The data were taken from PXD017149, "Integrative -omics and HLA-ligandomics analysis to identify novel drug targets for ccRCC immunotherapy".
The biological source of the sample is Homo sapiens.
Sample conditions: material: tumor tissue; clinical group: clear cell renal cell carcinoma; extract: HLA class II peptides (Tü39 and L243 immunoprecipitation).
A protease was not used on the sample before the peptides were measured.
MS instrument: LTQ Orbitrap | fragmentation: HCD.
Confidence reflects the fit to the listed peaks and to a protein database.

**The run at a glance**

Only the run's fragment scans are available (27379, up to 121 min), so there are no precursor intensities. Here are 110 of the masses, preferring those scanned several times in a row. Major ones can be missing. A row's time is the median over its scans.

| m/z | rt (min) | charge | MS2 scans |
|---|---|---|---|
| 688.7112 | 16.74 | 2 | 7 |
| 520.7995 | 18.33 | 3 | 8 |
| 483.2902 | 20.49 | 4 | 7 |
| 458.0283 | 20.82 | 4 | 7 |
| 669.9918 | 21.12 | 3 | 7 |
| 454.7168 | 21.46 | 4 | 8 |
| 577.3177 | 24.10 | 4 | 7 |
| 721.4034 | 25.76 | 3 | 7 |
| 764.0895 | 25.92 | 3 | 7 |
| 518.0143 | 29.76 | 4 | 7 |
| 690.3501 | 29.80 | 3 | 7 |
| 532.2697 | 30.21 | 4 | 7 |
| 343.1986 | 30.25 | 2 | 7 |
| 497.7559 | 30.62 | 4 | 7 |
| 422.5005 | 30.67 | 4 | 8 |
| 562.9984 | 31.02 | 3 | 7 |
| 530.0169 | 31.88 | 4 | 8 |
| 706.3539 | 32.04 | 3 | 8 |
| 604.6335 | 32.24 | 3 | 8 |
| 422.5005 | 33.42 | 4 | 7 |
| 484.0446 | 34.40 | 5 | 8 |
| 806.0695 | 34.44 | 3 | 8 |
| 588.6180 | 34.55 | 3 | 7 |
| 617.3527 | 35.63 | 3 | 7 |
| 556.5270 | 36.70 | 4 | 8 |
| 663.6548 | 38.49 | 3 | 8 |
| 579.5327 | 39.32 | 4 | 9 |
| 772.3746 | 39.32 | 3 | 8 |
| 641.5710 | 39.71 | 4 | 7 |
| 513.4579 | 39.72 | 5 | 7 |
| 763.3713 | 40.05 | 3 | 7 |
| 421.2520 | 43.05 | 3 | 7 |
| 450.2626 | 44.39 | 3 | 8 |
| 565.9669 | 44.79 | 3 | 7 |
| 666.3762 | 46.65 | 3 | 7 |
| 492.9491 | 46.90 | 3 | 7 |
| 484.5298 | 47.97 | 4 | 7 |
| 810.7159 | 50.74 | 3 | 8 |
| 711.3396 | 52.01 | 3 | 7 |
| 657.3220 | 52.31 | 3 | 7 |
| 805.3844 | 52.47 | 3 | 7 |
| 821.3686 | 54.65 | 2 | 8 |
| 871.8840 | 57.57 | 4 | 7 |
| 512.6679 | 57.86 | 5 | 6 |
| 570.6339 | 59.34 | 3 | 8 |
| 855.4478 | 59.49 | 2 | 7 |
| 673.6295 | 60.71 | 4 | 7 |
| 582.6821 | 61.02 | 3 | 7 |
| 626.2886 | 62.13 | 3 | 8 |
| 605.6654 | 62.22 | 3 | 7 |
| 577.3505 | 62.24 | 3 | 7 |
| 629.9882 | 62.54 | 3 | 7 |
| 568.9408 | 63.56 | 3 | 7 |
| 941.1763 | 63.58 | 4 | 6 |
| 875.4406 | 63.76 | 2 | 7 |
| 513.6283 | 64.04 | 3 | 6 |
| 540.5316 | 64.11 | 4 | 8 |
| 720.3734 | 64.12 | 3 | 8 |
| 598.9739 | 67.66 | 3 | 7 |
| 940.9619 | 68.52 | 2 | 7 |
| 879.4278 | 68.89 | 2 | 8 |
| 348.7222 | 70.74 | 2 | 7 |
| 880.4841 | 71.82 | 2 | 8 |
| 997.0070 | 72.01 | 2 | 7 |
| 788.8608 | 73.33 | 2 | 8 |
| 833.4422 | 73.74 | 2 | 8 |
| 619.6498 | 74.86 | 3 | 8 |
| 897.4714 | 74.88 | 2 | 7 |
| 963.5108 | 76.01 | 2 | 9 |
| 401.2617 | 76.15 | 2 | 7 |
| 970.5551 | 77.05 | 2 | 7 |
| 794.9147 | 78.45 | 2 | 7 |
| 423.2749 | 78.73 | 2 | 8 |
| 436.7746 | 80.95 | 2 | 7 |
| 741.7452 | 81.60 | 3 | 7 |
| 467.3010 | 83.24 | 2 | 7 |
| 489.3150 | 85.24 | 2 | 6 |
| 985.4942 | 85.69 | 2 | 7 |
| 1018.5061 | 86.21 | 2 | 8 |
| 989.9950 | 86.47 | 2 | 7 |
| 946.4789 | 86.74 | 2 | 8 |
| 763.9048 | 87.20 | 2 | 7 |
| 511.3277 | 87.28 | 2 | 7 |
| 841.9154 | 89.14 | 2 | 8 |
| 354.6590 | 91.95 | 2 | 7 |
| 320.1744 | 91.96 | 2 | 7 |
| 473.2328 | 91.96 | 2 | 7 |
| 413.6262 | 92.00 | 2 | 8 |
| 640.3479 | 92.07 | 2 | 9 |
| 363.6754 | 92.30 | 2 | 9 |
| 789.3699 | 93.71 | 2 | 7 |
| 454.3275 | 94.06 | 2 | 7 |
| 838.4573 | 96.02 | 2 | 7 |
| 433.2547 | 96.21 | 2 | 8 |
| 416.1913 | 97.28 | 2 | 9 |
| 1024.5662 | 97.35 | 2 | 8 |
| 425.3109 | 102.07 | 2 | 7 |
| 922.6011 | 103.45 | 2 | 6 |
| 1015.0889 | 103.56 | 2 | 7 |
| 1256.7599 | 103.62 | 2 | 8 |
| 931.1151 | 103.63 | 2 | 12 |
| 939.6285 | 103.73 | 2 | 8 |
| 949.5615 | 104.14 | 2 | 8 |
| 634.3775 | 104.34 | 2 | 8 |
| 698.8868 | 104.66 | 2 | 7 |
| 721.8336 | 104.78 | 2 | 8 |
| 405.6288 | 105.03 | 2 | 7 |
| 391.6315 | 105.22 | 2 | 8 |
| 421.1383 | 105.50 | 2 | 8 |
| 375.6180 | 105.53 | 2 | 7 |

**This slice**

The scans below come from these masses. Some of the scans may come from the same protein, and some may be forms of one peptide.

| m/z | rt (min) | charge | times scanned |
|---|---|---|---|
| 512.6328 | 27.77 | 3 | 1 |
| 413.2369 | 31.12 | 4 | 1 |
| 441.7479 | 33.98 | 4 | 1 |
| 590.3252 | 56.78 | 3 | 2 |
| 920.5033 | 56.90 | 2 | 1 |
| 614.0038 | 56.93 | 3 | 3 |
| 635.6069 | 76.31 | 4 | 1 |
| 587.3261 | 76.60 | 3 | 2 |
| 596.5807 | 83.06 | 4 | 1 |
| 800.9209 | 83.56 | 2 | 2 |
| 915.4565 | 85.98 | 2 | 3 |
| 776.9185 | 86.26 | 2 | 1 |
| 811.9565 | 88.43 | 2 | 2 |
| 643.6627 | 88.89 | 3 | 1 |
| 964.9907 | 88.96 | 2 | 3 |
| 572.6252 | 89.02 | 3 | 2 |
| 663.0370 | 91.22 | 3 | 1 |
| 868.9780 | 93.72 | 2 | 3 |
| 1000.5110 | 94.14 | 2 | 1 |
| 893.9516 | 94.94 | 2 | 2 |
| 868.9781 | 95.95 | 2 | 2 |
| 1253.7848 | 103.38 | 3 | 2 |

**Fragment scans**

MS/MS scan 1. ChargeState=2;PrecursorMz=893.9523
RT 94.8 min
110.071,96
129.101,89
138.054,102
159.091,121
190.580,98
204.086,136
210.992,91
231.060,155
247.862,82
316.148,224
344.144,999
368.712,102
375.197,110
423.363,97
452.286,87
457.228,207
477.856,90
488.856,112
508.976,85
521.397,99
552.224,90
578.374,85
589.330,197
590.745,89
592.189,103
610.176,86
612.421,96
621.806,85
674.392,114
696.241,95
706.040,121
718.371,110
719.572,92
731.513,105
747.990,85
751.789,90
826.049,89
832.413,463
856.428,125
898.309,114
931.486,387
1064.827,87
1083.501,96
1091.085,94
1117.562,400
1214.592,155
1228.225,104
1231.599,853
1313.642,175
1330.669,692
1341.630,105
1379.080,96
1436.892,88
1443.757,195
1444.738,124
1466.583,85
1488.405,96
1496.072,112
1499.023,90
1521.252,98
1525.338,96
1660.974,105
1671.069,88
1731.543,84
Best match: DDIIVNWVNETLREA (confidence 0.99)
Source protein: Plastin-2 (LCP1, P13796)
Fragment assignments: 159.091 is imm(W); 231.060 is b2; 316.148 is a3; 344.144 is b3; 375.197 is y3; 457.228 is b4; 589.330 is y5; 718.371 is y6; 832.413 is y7; 931.486 is y8; 1117.562 is y9; 1231.599 is y10; 1313.642 is y11-NH3; 1330.669 is y11; 1443.757 is y12

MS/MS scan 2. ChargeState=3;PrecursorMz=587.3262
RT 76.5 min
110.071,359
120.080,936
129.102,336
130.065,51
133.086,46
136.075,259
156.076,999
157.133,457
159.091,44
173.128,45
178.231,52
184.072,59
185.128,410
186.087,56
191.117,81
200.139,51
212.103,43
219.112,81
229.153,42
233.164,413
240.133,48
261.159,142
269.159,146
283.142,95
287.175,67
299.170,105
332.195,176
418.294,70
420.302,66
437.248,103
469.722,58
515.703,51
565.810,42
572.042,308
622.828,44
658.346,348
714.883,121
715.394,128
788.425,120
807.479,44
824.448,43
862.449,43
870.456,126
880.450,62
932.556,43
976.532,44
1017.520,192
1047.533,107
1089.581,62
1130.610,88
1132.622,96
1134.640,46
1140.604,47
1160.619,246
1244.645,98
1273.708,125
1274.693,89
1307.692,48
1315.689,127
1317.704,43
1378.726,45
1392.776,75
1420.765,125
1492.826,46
Best match: LAFIANLFNRYPALH (confidence 0.99)
Source protein: Plastin-2 (LCP1, P13796)
Fragment assignments: 110.071 is imm(H); 120.080 is imm(F); 136.075 is imm(Y); 156.076 is y1; 157.133 is a2; 185.128 is b2; 186.087 is int. AN; 191.117 is int. AF-CO; 219.112 is int. AF; 233.164 is int. FI-CO; 261.159 is int. FI; 269.159 is y2; 299.170 is int. IAN; 332.195 is b3; 437.248 is y4; 565.810 is y9²⁺; 622.828 is y10²⁺; 658.346 is y11²⁺; 714.883 is y12²⁺; 788.425 is y13²⁺; 870.456 is y7; 1017.520 is y8; 1130.610 is y9; 1244.645 is y10; 1315.689 is y11; 1392.776 is a12; 1420.765 is b12

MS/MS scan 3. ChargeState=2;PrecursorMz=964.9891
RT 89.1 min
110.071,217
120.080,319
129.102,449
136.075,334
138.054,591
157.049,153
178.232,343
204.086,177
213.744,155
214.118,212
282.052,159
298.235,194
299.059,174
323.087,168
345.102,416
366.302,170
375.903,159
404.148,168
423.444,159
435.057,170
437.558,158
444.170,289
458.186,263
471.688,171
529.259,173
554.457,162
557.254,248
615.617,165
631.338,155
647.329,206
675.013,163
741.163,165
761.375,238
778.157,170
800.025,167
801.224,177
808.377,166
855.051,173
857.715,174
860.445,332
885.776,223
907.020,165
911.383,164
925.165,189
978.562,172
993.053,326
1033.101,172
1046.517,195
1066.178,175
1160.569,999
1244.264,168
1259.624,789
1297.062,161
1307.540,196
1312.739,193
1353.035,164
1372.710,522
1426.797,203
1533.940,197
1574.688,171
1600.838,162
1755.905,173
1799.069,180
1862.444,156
Best match: VNDDIIVNWVNETLRE (confidence 0.99)
Source protein: Plastin-2 (LCP1, P13796)
Fragment assignments: 214.118 is b2; 345.102 is int. NDD; 444.170 is b4; 458.186 is int. NDDI; 529.259 is a5; 557.254 is b5; 647.329 is y5; 761.375 is y6; 860.445 is y7; 1046.517 is y8; 1160.569 is y9; 1259.624 is y10; 1372.710 is y11; 1600.838 is y13

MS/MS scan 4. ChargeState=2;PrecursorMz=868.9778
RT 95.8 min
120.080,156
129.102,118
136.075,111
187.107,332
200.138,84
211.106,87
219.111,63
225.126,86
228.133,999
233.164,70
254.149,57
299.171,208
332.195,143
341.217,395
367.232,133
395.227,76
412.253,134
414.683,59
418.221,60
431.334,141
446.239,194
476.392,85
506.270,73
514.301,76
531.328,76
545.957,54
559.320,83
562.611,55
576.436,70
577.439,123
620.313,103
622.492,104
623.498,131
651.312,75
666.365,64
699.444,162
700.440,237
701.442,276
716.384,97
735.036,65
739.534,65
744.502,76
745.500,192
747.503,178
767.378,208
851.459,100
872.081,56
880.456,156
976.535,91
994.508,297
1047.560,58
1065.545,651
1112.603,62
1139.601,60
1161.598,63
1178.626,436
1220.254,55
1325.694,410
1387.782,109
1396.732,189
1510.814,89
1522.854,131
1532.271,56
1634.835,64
Best match: LNLAFIANLFNRYPA (confidence 0.99)
Source protein: Plastin-2 (LCP1, P13796)
Fragment assignments: 120.080 is imm(F); 136.075 is imm(Y); 187.107 is y2; 200.138 is a2; 211.106 is b2-NH3; 219.111 is int. AF; 228.133 is b2; 299.171 is int. NLA; 332.195 is int. LAF; 341.217 is b3; 395.227 is b4-NH3; 412.253 is b4; 418.221 is int. FNR; 446.239 is int. NLAF; 506.270 is y4; 531.328 is a5; 559.320 is b5; 620.313 is y5; 767.378 is y6; 880.456 is y7; 994.508 is y8; 1065.545 is y9; 1161.598 is y10-NH3; 1178.626 is y10; 1325.694 is y11; 1387.782 is b12; 1396.732 is y12

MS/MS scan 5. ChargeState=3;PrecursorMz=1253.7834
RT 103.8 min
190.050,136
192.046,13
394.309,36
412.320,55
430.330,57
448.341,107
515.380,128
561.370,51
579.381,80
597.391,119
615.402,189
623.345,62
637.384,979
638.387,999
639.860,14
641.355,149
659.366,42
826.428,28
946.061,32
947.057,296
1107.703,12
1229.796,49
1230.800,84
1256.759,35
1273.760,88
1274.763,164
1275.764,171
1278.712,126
Best match: not identified

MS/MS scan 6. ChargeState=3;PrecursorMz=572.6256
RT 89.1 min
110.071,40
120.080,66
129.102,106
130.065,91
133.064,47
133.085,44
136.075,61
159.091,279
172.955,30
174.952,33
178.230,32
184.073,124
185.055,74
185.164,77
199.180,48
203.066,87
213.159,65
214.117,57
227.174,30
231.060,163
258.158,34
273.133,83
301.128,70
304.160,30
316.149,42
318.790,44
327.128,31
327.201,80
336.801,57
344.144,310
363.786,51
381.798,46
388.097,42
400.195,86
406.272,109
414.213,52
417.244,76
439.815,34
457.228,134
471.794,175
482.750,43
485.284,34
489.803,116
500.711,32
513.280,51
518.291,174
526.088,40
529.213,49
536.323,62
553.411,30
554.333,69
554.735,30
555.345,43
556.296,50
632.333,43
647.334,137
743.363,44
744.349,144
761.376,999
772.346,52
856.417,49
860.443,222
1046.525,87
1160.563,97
Relative to scan 1, this peptide measures about 71.04 Da lighter. The peaks in common include that scan's b2, b3 and b4. Shifted by that mass: that scan's y3 to 304.160 (y2 here), y5 to 518.291 (y4 here), y6 to 647.334 (y5 here), y7 to 761.376 (y6 here), y8 to 860.443 (y7 here).
Best match: DDIIVNWVNETLRE (confidence 0.99)
Source protein: Plastin-2 (LCP1, P13796)
Fragment assignments: 159.091 is imm(W); 185.164 is int. IV-CO; 199.180 is int. II-CO; 203.066 is a2; 213.159 is int. IV; 214.117 is int. VN; 227.174 is int. II; 231.060 is b2; 273.133 is int. NW-CO; 301.128 is int. NW; 304.160 is y2; 316.149 is a3; 327.201 is int. IVN; 344.144 is b3; 400.195 is int. VNW; 417.244 is y3; 457.228 is b4; 513.280 is int. IVNW; 518.291 is y4; 556.296 is b5; 647.334 is y5; 743.363 is y6-H2O; 744.349 is y6-NH3; 761.376 is y6; 856.417 is b7; 860.443 is y7; 1046.525 is y8; 1160.563 is y9

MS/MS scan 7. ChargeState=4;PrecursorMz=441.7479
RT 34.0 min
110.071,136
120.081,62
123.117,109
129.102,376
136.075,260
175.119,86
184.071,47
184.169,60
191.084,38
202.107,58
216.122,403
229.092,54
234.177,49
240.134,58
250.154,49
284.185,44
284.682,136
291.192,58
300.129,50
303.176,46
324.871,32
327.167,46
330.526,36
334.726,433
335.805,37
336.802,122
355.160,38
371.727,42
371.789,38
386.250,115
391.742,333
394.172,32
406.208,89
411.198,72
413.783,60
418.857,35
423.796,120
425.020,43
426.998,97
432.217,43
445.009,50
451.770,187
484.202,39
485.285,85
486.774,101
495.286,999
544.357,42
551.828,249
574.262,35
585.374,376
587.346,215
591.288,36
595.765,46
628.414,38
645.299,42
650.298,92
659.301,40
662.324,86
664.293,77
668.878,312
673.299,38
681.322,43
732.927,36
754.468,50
Best match: NNAKYAISMARKIGAR (confidence 0.99)
Source protein: Plastin-2 (LCP1, P13796)
Fragment assignments: 136.075 is imm(Y); 175.119 is y1; 229.092 is b2; 300.129 is b3; 303.176 is y3; 330.526 is y9³⁺; 386.250 is y7²⁺; 411.198 is b4-NH3; 451.770 is y8²⁺; 486.774 is y9-NH3²⁺; 495.286 is y9²⁺; 544.357 is y5; 551.828 is y10²⁺; 574.262 is b5-NH3; 587.346 is y11²⁺; 591.288 is b5; 645.299 is b6-NH3; 662.324 is b6; 668.878 is y12²⁺; 732.927 is y13²⁺; 754.468 is y7-NH3

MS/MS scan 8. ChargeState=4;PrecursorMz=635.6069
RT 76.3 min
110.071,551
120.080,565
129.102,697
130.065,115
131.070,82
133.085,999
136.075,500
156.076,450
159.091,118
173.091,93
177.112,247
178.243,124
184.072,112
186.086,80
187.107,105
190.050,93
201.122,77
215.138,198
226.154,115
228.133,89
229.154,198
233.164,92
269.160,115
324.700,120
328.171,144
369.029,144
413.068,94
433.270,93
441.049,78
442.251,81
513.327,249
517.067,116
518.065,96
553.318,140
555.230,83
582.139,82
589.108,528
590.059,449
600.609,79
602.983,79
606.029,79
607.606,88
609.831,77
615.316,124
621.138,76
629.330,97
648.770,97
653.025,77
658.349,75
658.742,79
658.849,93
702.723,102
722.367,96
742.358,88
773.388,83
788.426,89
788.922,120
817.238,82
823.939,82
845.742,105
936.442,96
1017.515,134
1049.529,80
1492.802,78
Against scan 2, the neutral mass is about 779.44 Da heavier. Recurring here: that scan's y1, y2, y8, y11²⁺ and y13²⁺.
Best match: RGNPKLNLAFIANLFNRYPALH (confidence 0.90)
Source protein: Plastin-2 (LCP1, P13796)
Fragment assignments: 110.071 is imm(H); 120.080 is imm(F); 136.075 is imm(Y); 156.076 is y1; 269.160 is y2; 324.700 is b6-H2O²⁺; 328.171 is b3; 553.318 is b5; 658.349 is y11²⁺; 658.849 is y11²⁺+i; 788.426 is y13²⁺; 788.922 is y13²⁺+i; 823.939 is y14²⁺; 1017.515 is y8

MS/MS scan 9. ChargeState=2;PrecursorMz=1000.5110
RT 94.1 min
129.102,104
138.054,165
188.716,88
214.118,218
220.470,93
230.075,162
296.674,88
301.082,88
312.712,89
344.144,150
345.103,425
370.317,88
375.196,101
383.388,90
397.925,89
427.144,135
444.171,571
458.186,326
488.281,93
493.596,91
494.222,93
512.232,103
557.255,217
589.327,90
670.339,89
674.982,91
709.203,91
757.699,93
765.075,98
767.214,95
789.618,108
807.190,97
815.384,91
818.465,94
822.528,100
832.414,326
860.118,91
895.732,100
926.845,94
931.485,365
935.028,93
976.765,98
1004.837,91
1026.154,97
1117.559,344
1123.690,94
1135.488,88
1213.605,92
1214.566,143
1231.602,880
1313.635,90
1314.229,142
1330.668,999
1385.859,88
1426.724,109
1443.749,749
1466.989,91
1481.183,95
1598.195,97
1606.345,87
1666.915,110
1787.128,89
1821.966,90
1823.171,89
Relative to scan 3, this peptide measures about 71.04 Da heavier. The peaks in common include scan 3's b2, b4 and b5. Moved by the same mass: that scan's y6 to 832.414 (y7 here), y7 to 931.485 (y8 here), y8 to 1117.559 (y9 here), y9 to 1231.602 (y10 here), y10 to 1330.668 (y11 here).
Best match: VNDDIIVNWVNETLREA (confidence 0.99)
Source protein: Plastin-2 (LCP1, P13796)
Fragment assignments: 214.118 is b2; 230.075 is int. ND; 344.144 is int. DDI; 345.103 is int. NDD; 375.196 is y3; 427.144 is b4-NH3; 444.171 is b4; 458.186 is int. NDDI; 488.281 is y4; 557.255 is b5; 589.327 is y5; 670.339 is b6; 815.384 is y7-NH3; 832.414 is y7; 931.485 is y8; 1117.559 is y9; 1214.566 is y10-NH3; 1231.602 is y10; 1313.635 is y11-NH3; 1330.668 is y11; 1426.724 is y12-NH3; 1443.749 is y12

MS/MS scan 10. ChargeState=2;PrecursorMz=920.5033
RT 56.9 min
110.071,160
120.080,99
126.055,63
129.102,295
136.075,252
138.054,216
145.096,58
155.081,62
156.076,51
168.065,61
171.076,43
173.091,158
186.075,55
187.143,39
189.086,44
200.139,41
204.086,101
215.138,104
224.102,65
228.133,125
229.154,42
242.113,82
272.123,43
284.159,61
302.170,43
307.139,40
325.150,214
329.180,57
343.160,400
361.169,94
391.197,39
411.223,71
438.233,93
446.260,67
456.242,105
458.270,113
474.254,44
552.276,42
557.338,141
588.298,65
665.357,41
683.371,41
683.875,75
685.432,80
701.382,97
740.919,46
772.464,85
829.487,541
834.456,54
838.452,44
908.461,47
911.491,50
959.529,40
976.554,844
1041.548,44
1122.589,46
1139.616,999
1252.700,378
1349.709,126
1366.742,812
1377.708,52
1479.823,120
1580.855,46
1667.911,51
Best match: ATSTINLYFGSKVRSPV (confidence 0.99)
Source protein: Glutathione hydrolase 1 proenzyme (GGT1, P19440) (or a close relative)
Fragment assignments: 120.080 is imm(F); 136.075 is imm(Y); 145.096 is a2; 155.081 is b2-H2O; 171.076 is int. TS-H2O; 173.091 is b2; 189.086 is int. TS; 200.139 is int. IN-CO; 215.138 is y2; 228.133 is int. IN; 242.113 is b3-H2O; 284.159 is y3-H2O; 302.170 is y3; 329.180 is int. TIN; 343.160 is b4-H2O; 361.169 is b4; 391.197 is int. NLY; 446.260 is a5; 456.242 is b5-H2O; 458.270 is y4; 474.254 is b5; 557.338 is y5; 588.298 is b6; 683.371 is b7-H2O; 683.875 is y12²⁺; 685.432 is y6; 701.382 is b7; 772.464 is y7; 829.487 is y8; 834.456 is y15²⁺; 911.491 is precursor-H2O²⁺; 959.529 is y9-NH3; 976.554 is y9; 1122.589 is y10-NH3; 1139.616 is y10; 1252.700 is y11; 1349.709 is y12-NH3; 1366.742 is y12; 1479.823 is y13; 1667.911 is y15

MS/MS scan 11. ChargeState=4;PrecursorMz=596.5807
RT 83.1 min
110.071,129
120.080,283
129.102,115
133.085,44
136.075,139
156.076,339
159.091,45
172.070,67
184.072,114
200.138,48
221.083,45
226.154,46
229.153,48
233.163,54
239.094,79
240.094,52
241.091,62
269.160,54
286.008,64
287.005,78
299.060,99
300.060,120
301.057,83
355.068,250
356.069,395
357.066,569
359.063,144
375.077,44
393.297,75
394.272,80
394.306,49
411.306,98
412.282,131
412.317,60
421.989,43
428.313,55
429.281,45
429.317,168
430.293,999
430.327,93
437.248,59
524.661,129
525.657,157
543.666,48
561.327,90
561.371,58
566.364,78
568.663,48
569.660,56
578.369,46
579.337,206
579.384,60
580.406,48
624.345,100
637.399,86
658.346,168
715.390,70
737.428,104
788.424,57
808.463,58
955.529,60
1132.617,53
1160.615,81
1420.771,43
Against scan 8, this peptide measures about 156.10 Da lighter. The peaks in common include that scan's y1, y2, y11²⁺ and y13²⁺. Shifted by that mass: that scan's b3 to 172.070 (b2 here).
Best match: GNPKLNLAFIANLFNRYPALH (confidence 0.90)
Source protein: Plastin-2 (LCP1, P13796)
Fragment assignments: 110.071 is imm(H); 120.080 is imm(F); 136.075 is imm(Y); 156.076 is y1; 172.070 is b2; 269.160 is y2; 437.248 is y4; 561.327 is b11-H2O²⁺; 566.364 is int. PKLNL; 624.345 is b6; 637.399 is int. PKLNLA; 658.346 is y11²⁺; 737.428 is b7; 788.424 is y13²⁺; 808.463 is b8; 955.529 is b9

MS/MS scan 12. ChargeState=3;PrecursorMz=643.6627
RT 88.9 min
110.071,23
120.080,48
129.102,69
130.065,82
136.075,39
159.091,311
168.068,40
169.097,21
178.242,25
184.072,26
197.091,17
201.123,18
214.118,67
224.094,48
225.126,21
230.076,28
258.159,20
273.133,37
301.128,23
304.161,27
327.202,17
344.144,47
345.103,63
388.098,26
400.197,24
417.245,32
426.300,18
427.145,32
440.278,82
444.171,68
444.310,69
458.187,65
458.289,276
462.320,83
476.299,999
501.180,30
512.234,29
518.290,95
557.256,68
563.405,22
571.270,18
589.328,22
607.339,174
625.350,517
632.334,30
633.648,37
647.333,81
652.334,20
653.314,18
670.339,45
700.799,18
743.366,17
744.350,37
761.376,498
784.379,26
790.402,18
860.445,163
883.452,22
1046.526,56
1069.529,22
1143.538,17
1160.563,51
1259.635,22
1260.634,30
Same neutral mass as scan 3, in a different charge state and at about the same time. The peaks in common include that scan's b4, b5, y5, y6, y7, y8, y9 and y10.
Best match: VNDDIIVNWVNETLRE (confidence 0.99)
Source protein: Plastin-2 (LCP1, P13796)
Fragment assignments: 159.091 is imm(W); 197.091 is b2-NH3; 214.118 is b2; 304.161 is y2; 327.202 is int. IVN; 344.144 is int. DDI; 345.103 is int. NDD; 400.197 is int. VNW; 417.245 is y3; 427.145 is b4-NH3; 444.171 is b4; 458.187 is int. NDDI; 518.290 is y4; 557.256 is b5; 647.333 is y5; 652.334 is b6-H2O; 653.314 is b6-NH3; 670.339 is b6; 743.366 is y6-H2O; 744.350 is y6-NH3; 761.376 is y6; 860.445 is y7; 883.452 is b8; 1046.526 is y8; 1069.529 is b9; 1143.538 is y9-NH3; 1160.563 is y9; 1259.635 is y10; 1260.634 is y10+i

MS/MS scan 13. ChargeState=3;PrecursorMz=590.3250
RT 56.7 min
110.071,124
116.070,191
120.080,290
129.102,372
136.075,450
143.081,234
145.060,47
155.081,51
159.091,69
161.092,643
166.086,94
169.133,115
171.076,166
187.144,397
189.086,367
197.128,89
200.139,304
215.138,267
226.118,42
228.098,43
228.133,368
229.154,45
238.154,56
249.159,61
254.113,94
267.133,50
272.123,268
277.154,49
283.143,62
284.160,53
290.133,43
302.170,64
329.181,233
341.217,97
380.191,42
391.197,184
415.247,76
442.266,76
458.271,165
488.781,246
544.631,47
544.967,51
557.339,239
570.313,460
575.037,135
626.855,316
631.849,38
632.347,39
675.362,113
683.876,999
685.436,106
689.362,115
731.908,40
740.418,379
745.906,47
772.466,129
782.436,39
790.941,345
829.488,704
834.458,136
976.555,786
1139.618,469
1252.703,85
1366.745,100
Relative to scan 10, this peptide measures about 71.04 Da lighter. Shared peaks include scan 10's y7, y8, y9, y10, y11, y12, y12²⁺ and y15²⁺. Moved by the same mass: scan 10's b4 to 290.133 (b3 here).
Best match: TSTINLYFGSKVRSPV (confidence 0.99)
Source protein: Glutathione hydrolase 1 proenzyme (GGT1, P19440) (or a close relative)
Fragment assignments: 120.080 is imm(F); 136.075 is imm(Y); 145.060 is int. GS; 161.092 is a2; 171.076 is b2-H2O; 189.086 is b2; 197.128 is y2-H2O; 200.139 is int. IN-CO; 215.138 is y2; 228.133 is int. IN; 249.159 is int. LY-CO; 272.123 is b3-H2O; 277.154 is int. LY; 284.160 is y3-H2O; 290.133 is b3; 302.170 is y3; 329.181 is int. TIN; 341.217 is int. INL; 391.197 is int. NLY; 415.247 is y8²⁺; 442.266 is int. TINL; 458.271 is y4; 488.781 is y9²⁺; 557.339 is y5; 570.313 is y10²⁺; 626.855 is y11²⁺; 675.362 is y12-NH3²⁺; 683.876 is y12²⁺; 685.436 is y6; 731.908 is y13-NH3²⁺; 740.418 is y13²⁺; 772.466 is y7; 782.436 is y14-NH3²⁺; 790.941 is y14²⁺; 829.488 is y8; 834.458 is y15²⁺; 976.555 is y9; 1139.618 is y10; 1252.703 is y11; 1366.745 is y12

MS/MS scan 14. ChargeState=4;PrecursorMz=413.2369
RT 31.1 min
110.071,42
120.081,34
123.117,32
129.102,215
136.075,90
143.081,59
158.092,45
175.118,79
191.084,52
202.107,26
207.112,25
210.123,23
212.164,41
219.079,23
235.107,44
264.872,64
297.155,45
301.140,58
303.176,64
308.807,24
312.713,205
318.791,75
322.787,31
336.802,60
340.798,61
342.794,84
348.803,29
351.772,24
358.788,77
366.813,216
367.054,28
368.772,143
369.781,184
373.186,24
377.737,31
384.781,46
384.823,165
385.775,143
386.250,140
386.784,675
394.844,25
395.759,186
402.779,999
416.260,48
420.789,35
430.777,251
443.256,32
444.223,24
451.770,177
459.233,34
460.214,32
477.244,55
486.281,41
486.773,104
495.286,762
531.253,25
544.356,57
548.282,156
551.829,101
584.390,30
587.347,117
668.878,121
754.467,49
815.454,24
Against scan 7, the neutral mass is about 114.04 Da lighter. Recurring here: scan 7's y3, y5, y7²⁺, y8²⁺, y9²⁺, y10²⁺, y11²⁺ and y12²⁺. Shifted by that mass: that scan's b5 to 477.244 (b4 here), b6 to 548.282 (b5 here).
Best match: NAKYAISMARKIGAR (confidence 0.99)
Source protein: Plastin-2 (LCP1, P13796)
Fragment assignments: 136.075 is imm(Y); 158.092 is a2; 175.118 is y1; 297.155 is b3-NH3; 303.176 is y3; 377.737 is y7-NH3²⁺; 386.250 is y7²⁺; 416.260 is y4; 443.256 is y8-NH3²⁺; 451.770 is y8²⁺; 459.233 is b4-H2O; 460.214 is b4-NH3; 477.244 is b4; 486.281 is y9-H2O²⁺; 486.773 is y9-NH3²⁺; 495.286 is y9²⁺; 531.253 is b5-NH3; 544.356 is y5; 548.282 is b5; 551.829 is y10²⁺; 587.347 is y11²⁺; 668.878 is y12²⁺; 754.467 is y7-NH3

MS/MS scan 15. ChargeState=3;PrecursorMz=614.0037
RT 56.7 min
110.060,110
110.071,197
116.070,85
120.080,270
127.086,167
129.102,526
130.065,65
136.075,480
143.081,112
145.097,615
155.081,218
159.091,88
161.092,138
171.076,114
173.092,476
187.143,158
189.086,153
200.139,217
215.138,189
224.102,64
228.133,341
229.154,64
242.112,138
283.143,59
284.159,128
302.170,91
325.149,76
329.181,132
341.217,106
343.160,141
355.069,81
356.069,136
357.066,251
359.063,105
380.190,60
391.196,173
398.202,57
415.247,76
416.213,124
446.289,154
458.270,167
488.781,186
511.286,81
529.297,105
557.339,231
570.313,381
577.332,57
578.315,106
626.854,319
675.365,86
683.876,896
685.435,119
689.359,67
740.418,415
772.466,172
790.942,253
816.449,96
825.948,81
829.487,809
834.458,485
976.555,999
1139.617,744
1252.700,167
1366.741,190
Same neutral mass as scan 10, at another charge and at about the same time. The peaks in common include scan 10's y7, y8, y9, y10, y11, y12, y12²⁺ and y15²⁺.
Best match: ATSTINLYFGSKVRSPV (confidence 0.99)
Source protein: Glutathione hydrolase 1 proenzyme (GGT1, P19440) (or a close relative)
Fragment assignments: 120.080 is imm(F); 136.075 is imm(Y); 145.097 is a2; 155.081 is b2-H2O; 161.092 is int. TS-CO; 171.076 is int. TS-H2O; 173.092 is b2; 189.086 is int. TS; 200.139 is int. IN-CO; 215.138 is y2; 228.133 is int. IN; 242.112 is b3-H2O; 284.159 is y3-H2O; 302.170 is y3; 329.181 is int. TIN; 341.217 is int. INL; 343.160 is b4-H2O; 391.196 is int. NLY; 415.247 is y8²⁺; 416.213 is int. STIN; 458.270 is y4; 488.781 is y9²⁺; 557.339 is y5; 570.313 is y10²⁺; 626.854 is y11²⁺; 675.365 is y12-NH3²⁺; 683.876 is y12²⁺; 685.435 is y6; 740.418 is y13²⁺; 772.466 is y7; 790.942 is y14²⁺; 825.948 is y15-NH3²⁺; 829.487 is y8; 834.458 is y15²⁺; 976.555 is y9; 1139.617 is y10; 1252.700 is y11; 1366.741 is y12

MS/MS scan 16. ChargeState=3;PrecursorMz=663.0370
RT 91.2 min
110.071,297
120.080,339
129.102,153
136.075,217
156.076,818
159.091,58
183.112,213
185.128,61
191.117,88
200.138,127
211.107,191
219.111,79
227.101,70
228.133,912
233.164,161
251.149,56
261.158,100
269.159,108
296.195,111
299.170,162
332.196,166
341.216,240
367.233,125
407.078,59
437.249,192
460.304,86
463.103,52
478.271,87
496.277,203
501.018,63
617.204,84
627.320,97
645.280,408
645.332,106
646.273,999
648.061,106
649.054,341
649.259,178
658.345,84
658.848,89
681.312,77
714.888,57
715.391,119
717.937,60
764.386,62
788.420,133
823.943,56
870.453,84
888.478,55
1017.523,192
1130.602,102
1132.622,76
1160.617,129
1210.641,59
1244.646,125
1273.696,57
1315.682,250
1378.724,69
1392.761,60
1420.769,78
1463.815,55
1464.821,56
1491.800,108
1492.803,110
Relative to scan 2, the neutral mass is about 227.13 Da heavier. Recurring here: scan 2's y7, y8, y9, y10, y11, y11²⁺, y12²⁺ and y13²⁺.
Best match: LNLAFIANLFNRYPALH (confidence 0.99)
Source protein: Plastin-2 (LCP1, P13796)
Fragment assignments: 110.071 is imm(H); 120.080 is imm(F); 136.075 is imm(Y); 156.076 is y1; 185.128 is int. LA; 191.117 is int. AF-CO; 200.138 is a2; 211.107 is b2-NH3; 219.111 is int. AF; 228.133 is b2; 233.164 is int. FI-CO; 251.149 is y2-H2O; 261.158 is int. FI; 269.159 is y2; 299.170 is int. NLA; 332.196 is int. LAF; 341.216 is b3; 437.249 is y4; 658.345 is y11²⁺; 658.848 is y11²⁺+i; 714.888 is y12²⁺; 788.420 is y13²⁺; 823.943 is y14²⁺; 870.453 is y7; 1017.523 is y8; 1130.602 is y9; 1244.646 is y10; 1315.682 is y11

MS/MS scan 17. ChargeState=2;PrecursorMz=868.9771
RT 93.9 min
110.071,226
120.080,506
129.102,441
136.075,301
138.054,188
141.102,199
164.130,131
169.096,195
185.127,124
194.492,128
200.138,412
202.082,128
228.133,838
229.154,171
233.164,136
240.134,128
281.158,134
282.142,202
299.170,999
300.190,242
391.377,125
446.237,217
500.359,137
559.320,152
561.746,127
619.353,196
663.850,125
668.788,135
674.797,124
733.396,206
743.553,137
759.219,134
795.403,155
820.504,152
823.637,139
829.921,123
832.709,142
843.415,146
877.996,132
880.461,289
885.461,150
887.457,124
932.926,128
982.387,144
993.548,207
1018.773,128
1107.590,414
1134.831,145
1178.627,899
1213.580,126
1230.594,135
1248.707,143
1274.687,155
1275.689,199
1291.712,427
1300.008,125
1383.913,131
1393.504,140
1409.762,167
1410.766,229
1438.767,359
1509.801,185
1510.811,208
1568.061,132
Best match: NLAFIANLFNRYPAL (confidence 0.99)
Source protein: Plastin-2 (LCP1, P13796)
Fragment assignments: 120.080 is imm(F); 136.075 is imm(Y); 141.102 is int. PA-CO; 169.096 is int. PA; 185.127 is y2-H2O; 200.138 is a2; 228.133 is b2; 281.158 is b3-H2O; 282.142 is b3-NH3; 299.170 is b3; 300.190 is y3; 446.237 is b4; 559.320 is b5; 619.353 is y5; 733.396 is y6; 880.461 is y7; 993.548 is y8; 1107.590 is y9; 1178.627 is y10; 1274.687 is b11; 1275.689 is b11+i; 1291.712 is y11; 1438.767 is y12; 1509.801 is y13; 1510.811 is y13+i

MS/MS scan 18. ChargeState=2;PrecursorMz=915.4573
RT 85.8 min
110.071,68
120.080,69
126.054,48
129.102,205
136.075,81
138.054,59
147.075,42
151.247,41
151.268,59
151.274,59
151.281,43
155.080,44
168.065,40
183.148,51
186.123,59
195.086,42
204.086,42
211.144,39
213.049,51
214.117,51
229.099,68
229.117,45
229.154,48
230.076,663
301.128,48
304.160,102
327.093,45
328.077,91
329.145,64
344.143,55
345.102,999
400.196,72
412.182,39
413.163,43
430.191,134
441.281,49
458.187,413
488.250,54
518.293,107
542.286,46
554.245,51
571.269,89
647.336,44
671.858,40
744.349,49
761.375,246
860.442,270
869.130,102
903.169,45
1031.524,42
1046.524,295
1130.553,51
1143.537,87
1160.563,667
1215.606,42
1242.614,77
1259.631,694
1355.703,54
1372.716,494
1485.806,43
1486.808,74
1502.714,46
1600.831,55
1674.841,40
Compared with scan 3, the neutral mass is about 99.06 Da lighter. Shared peaks include that scan's y5, y6, y7, y8, y9, y10, y11 and y13. Moved by the same mass: that scan's b4 to 345.102 (b3 here), b5 to 458.187 (b4 here).
Best match: NDDIIVNWVNETLRE (confidence 0.99)
Source protein: Plastin-2 (LCP1, P13796)
Fragment assignments: 186.123 is int. VN-CO; 213.049 is b2-NH3; 214.117 is int. VN; 229.117 is int. DI; 230.076 is b2; 301.128 is int. NW; 304.160 is y2; 327.093 is b3-H2O; 328.077 is b3-NH3; 344.143 is int. DDI; 345.102 is b3; 400.196 is int. VNW; 430.191 is a4; 458.187 is b4; 518.293 is y4; 554.245 is b5-NH3; 571.269 is b5; 647.336 is y5; 744.349 is y6-NH3; 761.375 is y6; 860.442 is y7; 1046.524 is y8; 1143.537 is y9-NH3; 1160.563 is y9; 1242.614 is y10-NH3; 1259.631 is y10; 1372.716 is y11; 1485.806 is y12; 1486.808 is y12+i; 1600.831 is y13

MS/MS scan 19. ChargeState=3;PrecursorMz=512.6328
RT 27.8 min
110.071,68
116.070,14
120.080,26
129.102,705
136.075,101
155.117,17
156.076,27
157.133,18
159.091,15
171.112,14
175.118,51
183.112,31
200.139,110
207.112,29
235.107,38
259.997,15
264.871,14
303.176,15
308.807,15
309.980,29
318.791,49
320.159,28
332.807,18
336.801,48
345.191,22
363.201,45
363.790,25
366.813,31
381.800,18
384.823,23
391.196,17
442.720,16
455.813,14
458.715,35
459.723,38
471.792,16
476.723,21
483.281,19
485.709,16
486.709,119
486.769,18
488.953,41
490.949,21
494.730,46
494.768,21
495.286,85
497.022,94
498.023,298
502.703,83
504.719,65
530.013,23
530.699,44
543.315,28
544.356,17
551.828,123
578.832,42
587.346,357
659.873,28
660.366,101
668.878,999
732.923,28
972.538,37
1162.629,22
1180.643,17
Against scan 14, this peptide measures about 114.04 Da lighter. The peaks in common include that scan's y1, y3, y5, y9²⁺, y10²⁺, y11²⁺ and y12²⁺. Shifted by that mass: that scan's b4 to 363.201 (b3 here).
Best match: AKYAISMARKIGAR (confidence 0.99)
Source protein: Plastin-2 (LCP1, P13796)
Fragment assignments: 136.075 is imm(Y); 171.112 is int. IG; 175.118 is y1; 183.112 is b2-NH3; 200.139 is b2; 207.112 is int. YA-CO; 235.107 is int. YA; 303.176 is y3; 345.191 is b3-H2O; 363.201 is b3; 486.769 is y9-NH3²⁺; 488.953 is y13³⁺; 495.286 is y9²⁺; 543.315 is y10-NH3²⁺; 544.356 is y5; 551.828 is y10²⁺; 578.832 is y11-NH3²⁺; 587.346 is y11²⁺; 659.873 is y12-H2O²⁺; 660.366 is y12-NH3²⁺; 668.878 is y12²⁺; 732.923 is y13²⁺; 972.538 is y9-NH3

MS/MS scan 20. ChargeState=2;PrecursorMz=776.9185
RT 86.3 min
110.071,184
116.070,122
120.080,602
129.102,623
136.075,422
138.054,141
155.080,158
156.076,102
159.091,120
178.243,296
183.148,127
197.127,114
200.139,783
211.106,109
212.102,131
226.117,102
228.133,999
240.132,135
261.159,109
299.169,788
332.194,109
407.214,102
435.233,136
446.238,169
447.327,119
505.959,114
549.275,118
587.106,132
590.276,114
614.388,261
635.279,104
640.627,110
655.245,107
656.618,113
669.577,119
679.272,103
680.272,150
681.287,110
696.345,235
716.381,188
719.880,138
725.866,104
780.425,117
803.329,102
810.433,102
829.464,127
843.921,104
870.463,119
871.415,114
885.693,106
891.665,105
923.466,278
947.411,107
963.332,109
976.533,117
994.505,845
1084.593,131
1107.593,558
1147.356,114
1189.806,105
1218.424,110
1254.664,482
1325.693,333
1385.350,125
Relative to scan 17, the neutral mass is about 184.12 Da lighter. Recurring here: scan 17's b2, b3 and b4. Shifted by that mass: scan 17's y3 to 116.070 (y1 here), y5 to 435.233 (y3 here), y6 to 549.275 (y4 here), y7 to 696.345 (y5 here), y9 to 923.466 (y7 here).
Best match: NLAFIANLFNRYP (confidence 0.99)
Source protein: Plastin-2 (LCP1, P13796)
Fragment assignments: 116.070 is y1; 120.080 is imm(F); 136.075 is imm(Y); 200.139 is a2; 211.106 is b2-NH3; 228.133 is b2; 261.159 is int. FI; 299.169 is b3; 332.194 is int. LAF; 435.233 is y3; 446.238 is b4; 549.275 is y4; 696.345 is y5; 923.466 is y7; 994.505 is y8; 1107.593 is y9; 1254.664 is y10; 1325.693 is y11

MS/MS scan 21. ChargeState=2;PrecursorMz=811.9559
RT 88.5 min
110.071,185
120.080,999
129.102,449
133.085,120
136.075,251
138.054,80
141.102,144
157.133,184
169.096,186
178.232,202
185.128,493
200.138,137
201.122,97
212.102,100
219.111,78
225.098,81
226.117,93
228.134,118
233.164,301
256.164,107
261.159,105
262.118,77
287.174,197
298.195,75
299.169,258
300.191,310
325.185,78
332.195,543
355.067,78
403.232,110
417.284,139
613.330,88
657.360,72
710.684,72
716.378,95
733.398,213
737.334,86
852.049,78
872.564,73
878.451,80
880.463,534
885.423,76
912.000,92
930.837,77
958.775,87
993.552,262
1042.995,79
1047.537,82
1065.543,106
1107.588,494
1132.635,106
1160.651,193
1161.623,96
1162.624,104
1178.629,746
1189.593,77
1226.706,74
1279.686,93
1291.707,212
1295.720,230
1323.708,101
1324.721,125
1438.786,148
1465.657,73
Compared with scan 17, the neutral mass is about 114.04 Da lighter. Shared peaks include scan 17's y3, y6, y7, y8, y9, y10, y11 and y12. Shifted by that mass: scan 17's b3 to 185.128 (b2 here), b4 to 332.195 (b3 here), b11 to 1160.651 (b10 here).
Best match: LAFIANLFNRYPAL (confidence 0.99)
Source protein: Plastin-2 (LCP1, P13796)
Fragment assignments: 120.080 is imm(F); 136.075 is imm(Y); 141.102 is int. PA-CO; 157.133 is a2; 169.096 is int. PA; 185.128 is b2; 200.138 is int. NL-CO; 219.111 is int. AF; 228.134 is int. NL; 233.164 is int. FI-CO; 261.159 is int. FI; 262.118 is int. FN; 299.169 is int. IAN; 300.191 is y3; 332.195 is b3; 403.232 is int. AFIA; 613.330 is b6-NH3; 733.398 is y6; 880.463 is y7; 993.552 is y8; 1107.588 is y9; 1160.651 is b10; 1178.629 is y10; 1291.707 is y11; 1295.720 is a11; 1323.708 is b11; 1324.721 is b11+i; 1438.786 is y12

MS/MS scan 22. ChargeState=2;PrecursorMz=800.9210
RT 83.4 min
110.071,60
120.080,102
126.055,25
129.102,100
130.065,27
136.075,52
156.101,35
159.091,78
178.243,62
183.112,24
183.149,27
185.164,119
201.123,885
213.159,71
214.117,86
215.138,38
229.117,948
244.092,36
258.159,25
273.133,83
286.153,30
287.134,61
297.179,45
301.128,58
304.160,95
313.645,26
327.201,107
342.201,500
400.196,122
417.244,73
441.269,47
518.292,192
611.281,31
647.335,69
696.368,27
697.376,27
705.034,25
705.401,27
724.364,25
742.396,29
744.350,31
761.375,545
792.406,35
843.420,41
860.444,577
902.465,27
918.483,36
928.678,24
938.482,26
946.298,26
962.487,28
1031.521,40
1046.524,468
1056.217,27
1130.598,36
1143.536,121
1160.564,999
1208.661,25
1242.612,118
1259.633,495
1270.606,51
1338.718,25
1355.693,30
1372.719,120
Against scan 6, this peptide measures about 115.03 Da lighter. Recurring here: scan 6's y2, y3, y4, y5, y6, y7, y8 and y9. Moved by the same mass: scan 6's b3 to 229.117 (b2 here), b4 to 342.201 (b3 here), b5 to 441.269 (b4 here).
Best match: DIIVNWVNETLRE (confidence 0.99)
Source protein: Plastin-2 (LCP1, P13796)
Fragment assignments: 159.091 is imm(W); 185.164 is int. IV-CO; 201.123 is a2; 213.159 is int. IV; 214.117 is int. VN; 215.138 is int. TL; 229.117 is b2; 244.092 is int. NE; 273.133 is int. NW-CO; 286.153 is y2-H2O; 287.134 is y2-NH3; 301.128 is int. NW; 304.160 is y2; 327.201 is int. IVN; 342.201 is b3; 400.196 is int. VNW; 417.244 is y3; 441.269 is b4; 518.292 is y4; 647.335 is y5; 724.364 is b6-NH3; 744.350 is y6-NH3; 761.375 is y6; 792.406 is precursor-NH3²⁺; 843.420 is y7-NH3; 860.444 is y7; 1046.524 is y8; 1143.536 is y9-NH3; 1160.564 is y9; 1242.612 is y10-NH3; 1259.633 is y10; 1355.693 is y11-NH3; 1372.719 is y11

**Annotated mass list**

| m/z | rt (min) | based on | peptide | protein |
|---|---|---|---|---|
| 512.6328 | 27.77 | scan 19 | AKYAISMARKIGAR | LCP1 |
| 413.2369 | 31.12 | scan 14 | NAKYAISMARKIGAR | LCP1 |
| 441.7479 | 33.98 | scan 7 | NNAKYAISMARKIGAR | LCP1 |
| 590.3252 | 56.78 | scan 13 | TSTINLYFGSKVRSPV | GGT1 (or a close relative) |
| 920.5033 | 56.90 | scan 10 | ATSTINLYFGSKVRSPV | GGT1 (or a close relative) |
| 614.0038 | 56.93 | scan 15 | ATSTINLYFGSKVRSPV | GGT1 (or a close relative) |
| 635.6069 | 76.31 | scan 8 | RGNPKLNLAFIANLFNRYPALH | LCP1 |
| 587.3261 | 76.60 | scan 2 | LAFIANLFNRYPALH | LCP1 |
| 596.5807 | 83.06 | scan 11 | GNPKLNLAFIANLFNRYPALH | LCP1 |
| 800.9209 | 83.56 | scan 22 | DIIVNWVNETLRE | LCP1 |
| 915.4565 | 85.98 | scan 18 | NDDIIVNWVNETLRE | LCP1 |
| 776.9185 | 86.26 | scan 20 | NLAFIANLFNRYP | LCP1 |
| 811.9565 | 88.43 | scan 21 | LAFIANLFNRYPAL | LCP1 |
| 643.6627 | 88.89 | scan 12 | VNDDIIVNWVNETLRE | LCP1 |
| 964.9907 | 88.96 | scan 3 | VNDDIIVNWVNETLRE | LCP1 |
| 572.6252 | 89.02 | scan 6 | DDIIVNWVNETLRE | LCP1 |
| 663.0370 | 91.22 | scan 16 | LNLAFIANLFNRYPALH | LCP1 |
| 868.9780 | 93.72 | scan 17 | NLAFIANLFNRYPAL | LCP1 |
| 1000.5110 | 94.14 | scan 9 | VNDDIIVNWVNETLREA | LCP1 |
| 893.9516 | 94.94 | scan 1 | DDIIVNWVNETLREA | LCP1 |
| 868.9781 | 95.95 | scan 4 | LNLAFIANLFNRYPA | LCP1 |
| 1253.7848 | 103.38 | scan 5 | unknown | - |

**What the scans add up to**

- Scans 1, 2, 3, 4, 6, 7, 8, 9, 11, 12, 14, 16, 17, 18, 19, 20, 21 and 22: 17 peptides of Plastin-2 (LCP1, P13796). These scans cover residues 357-378, 516-532 and 581-596 of its 627 residues.
- Scans 10, 13 and 15: 2 peptides of Glutathione hydrolase 1 proenzyme (GGT1, P19440). These scans cover residues 396-412 of its 569 residues. Each could also come from a close relative.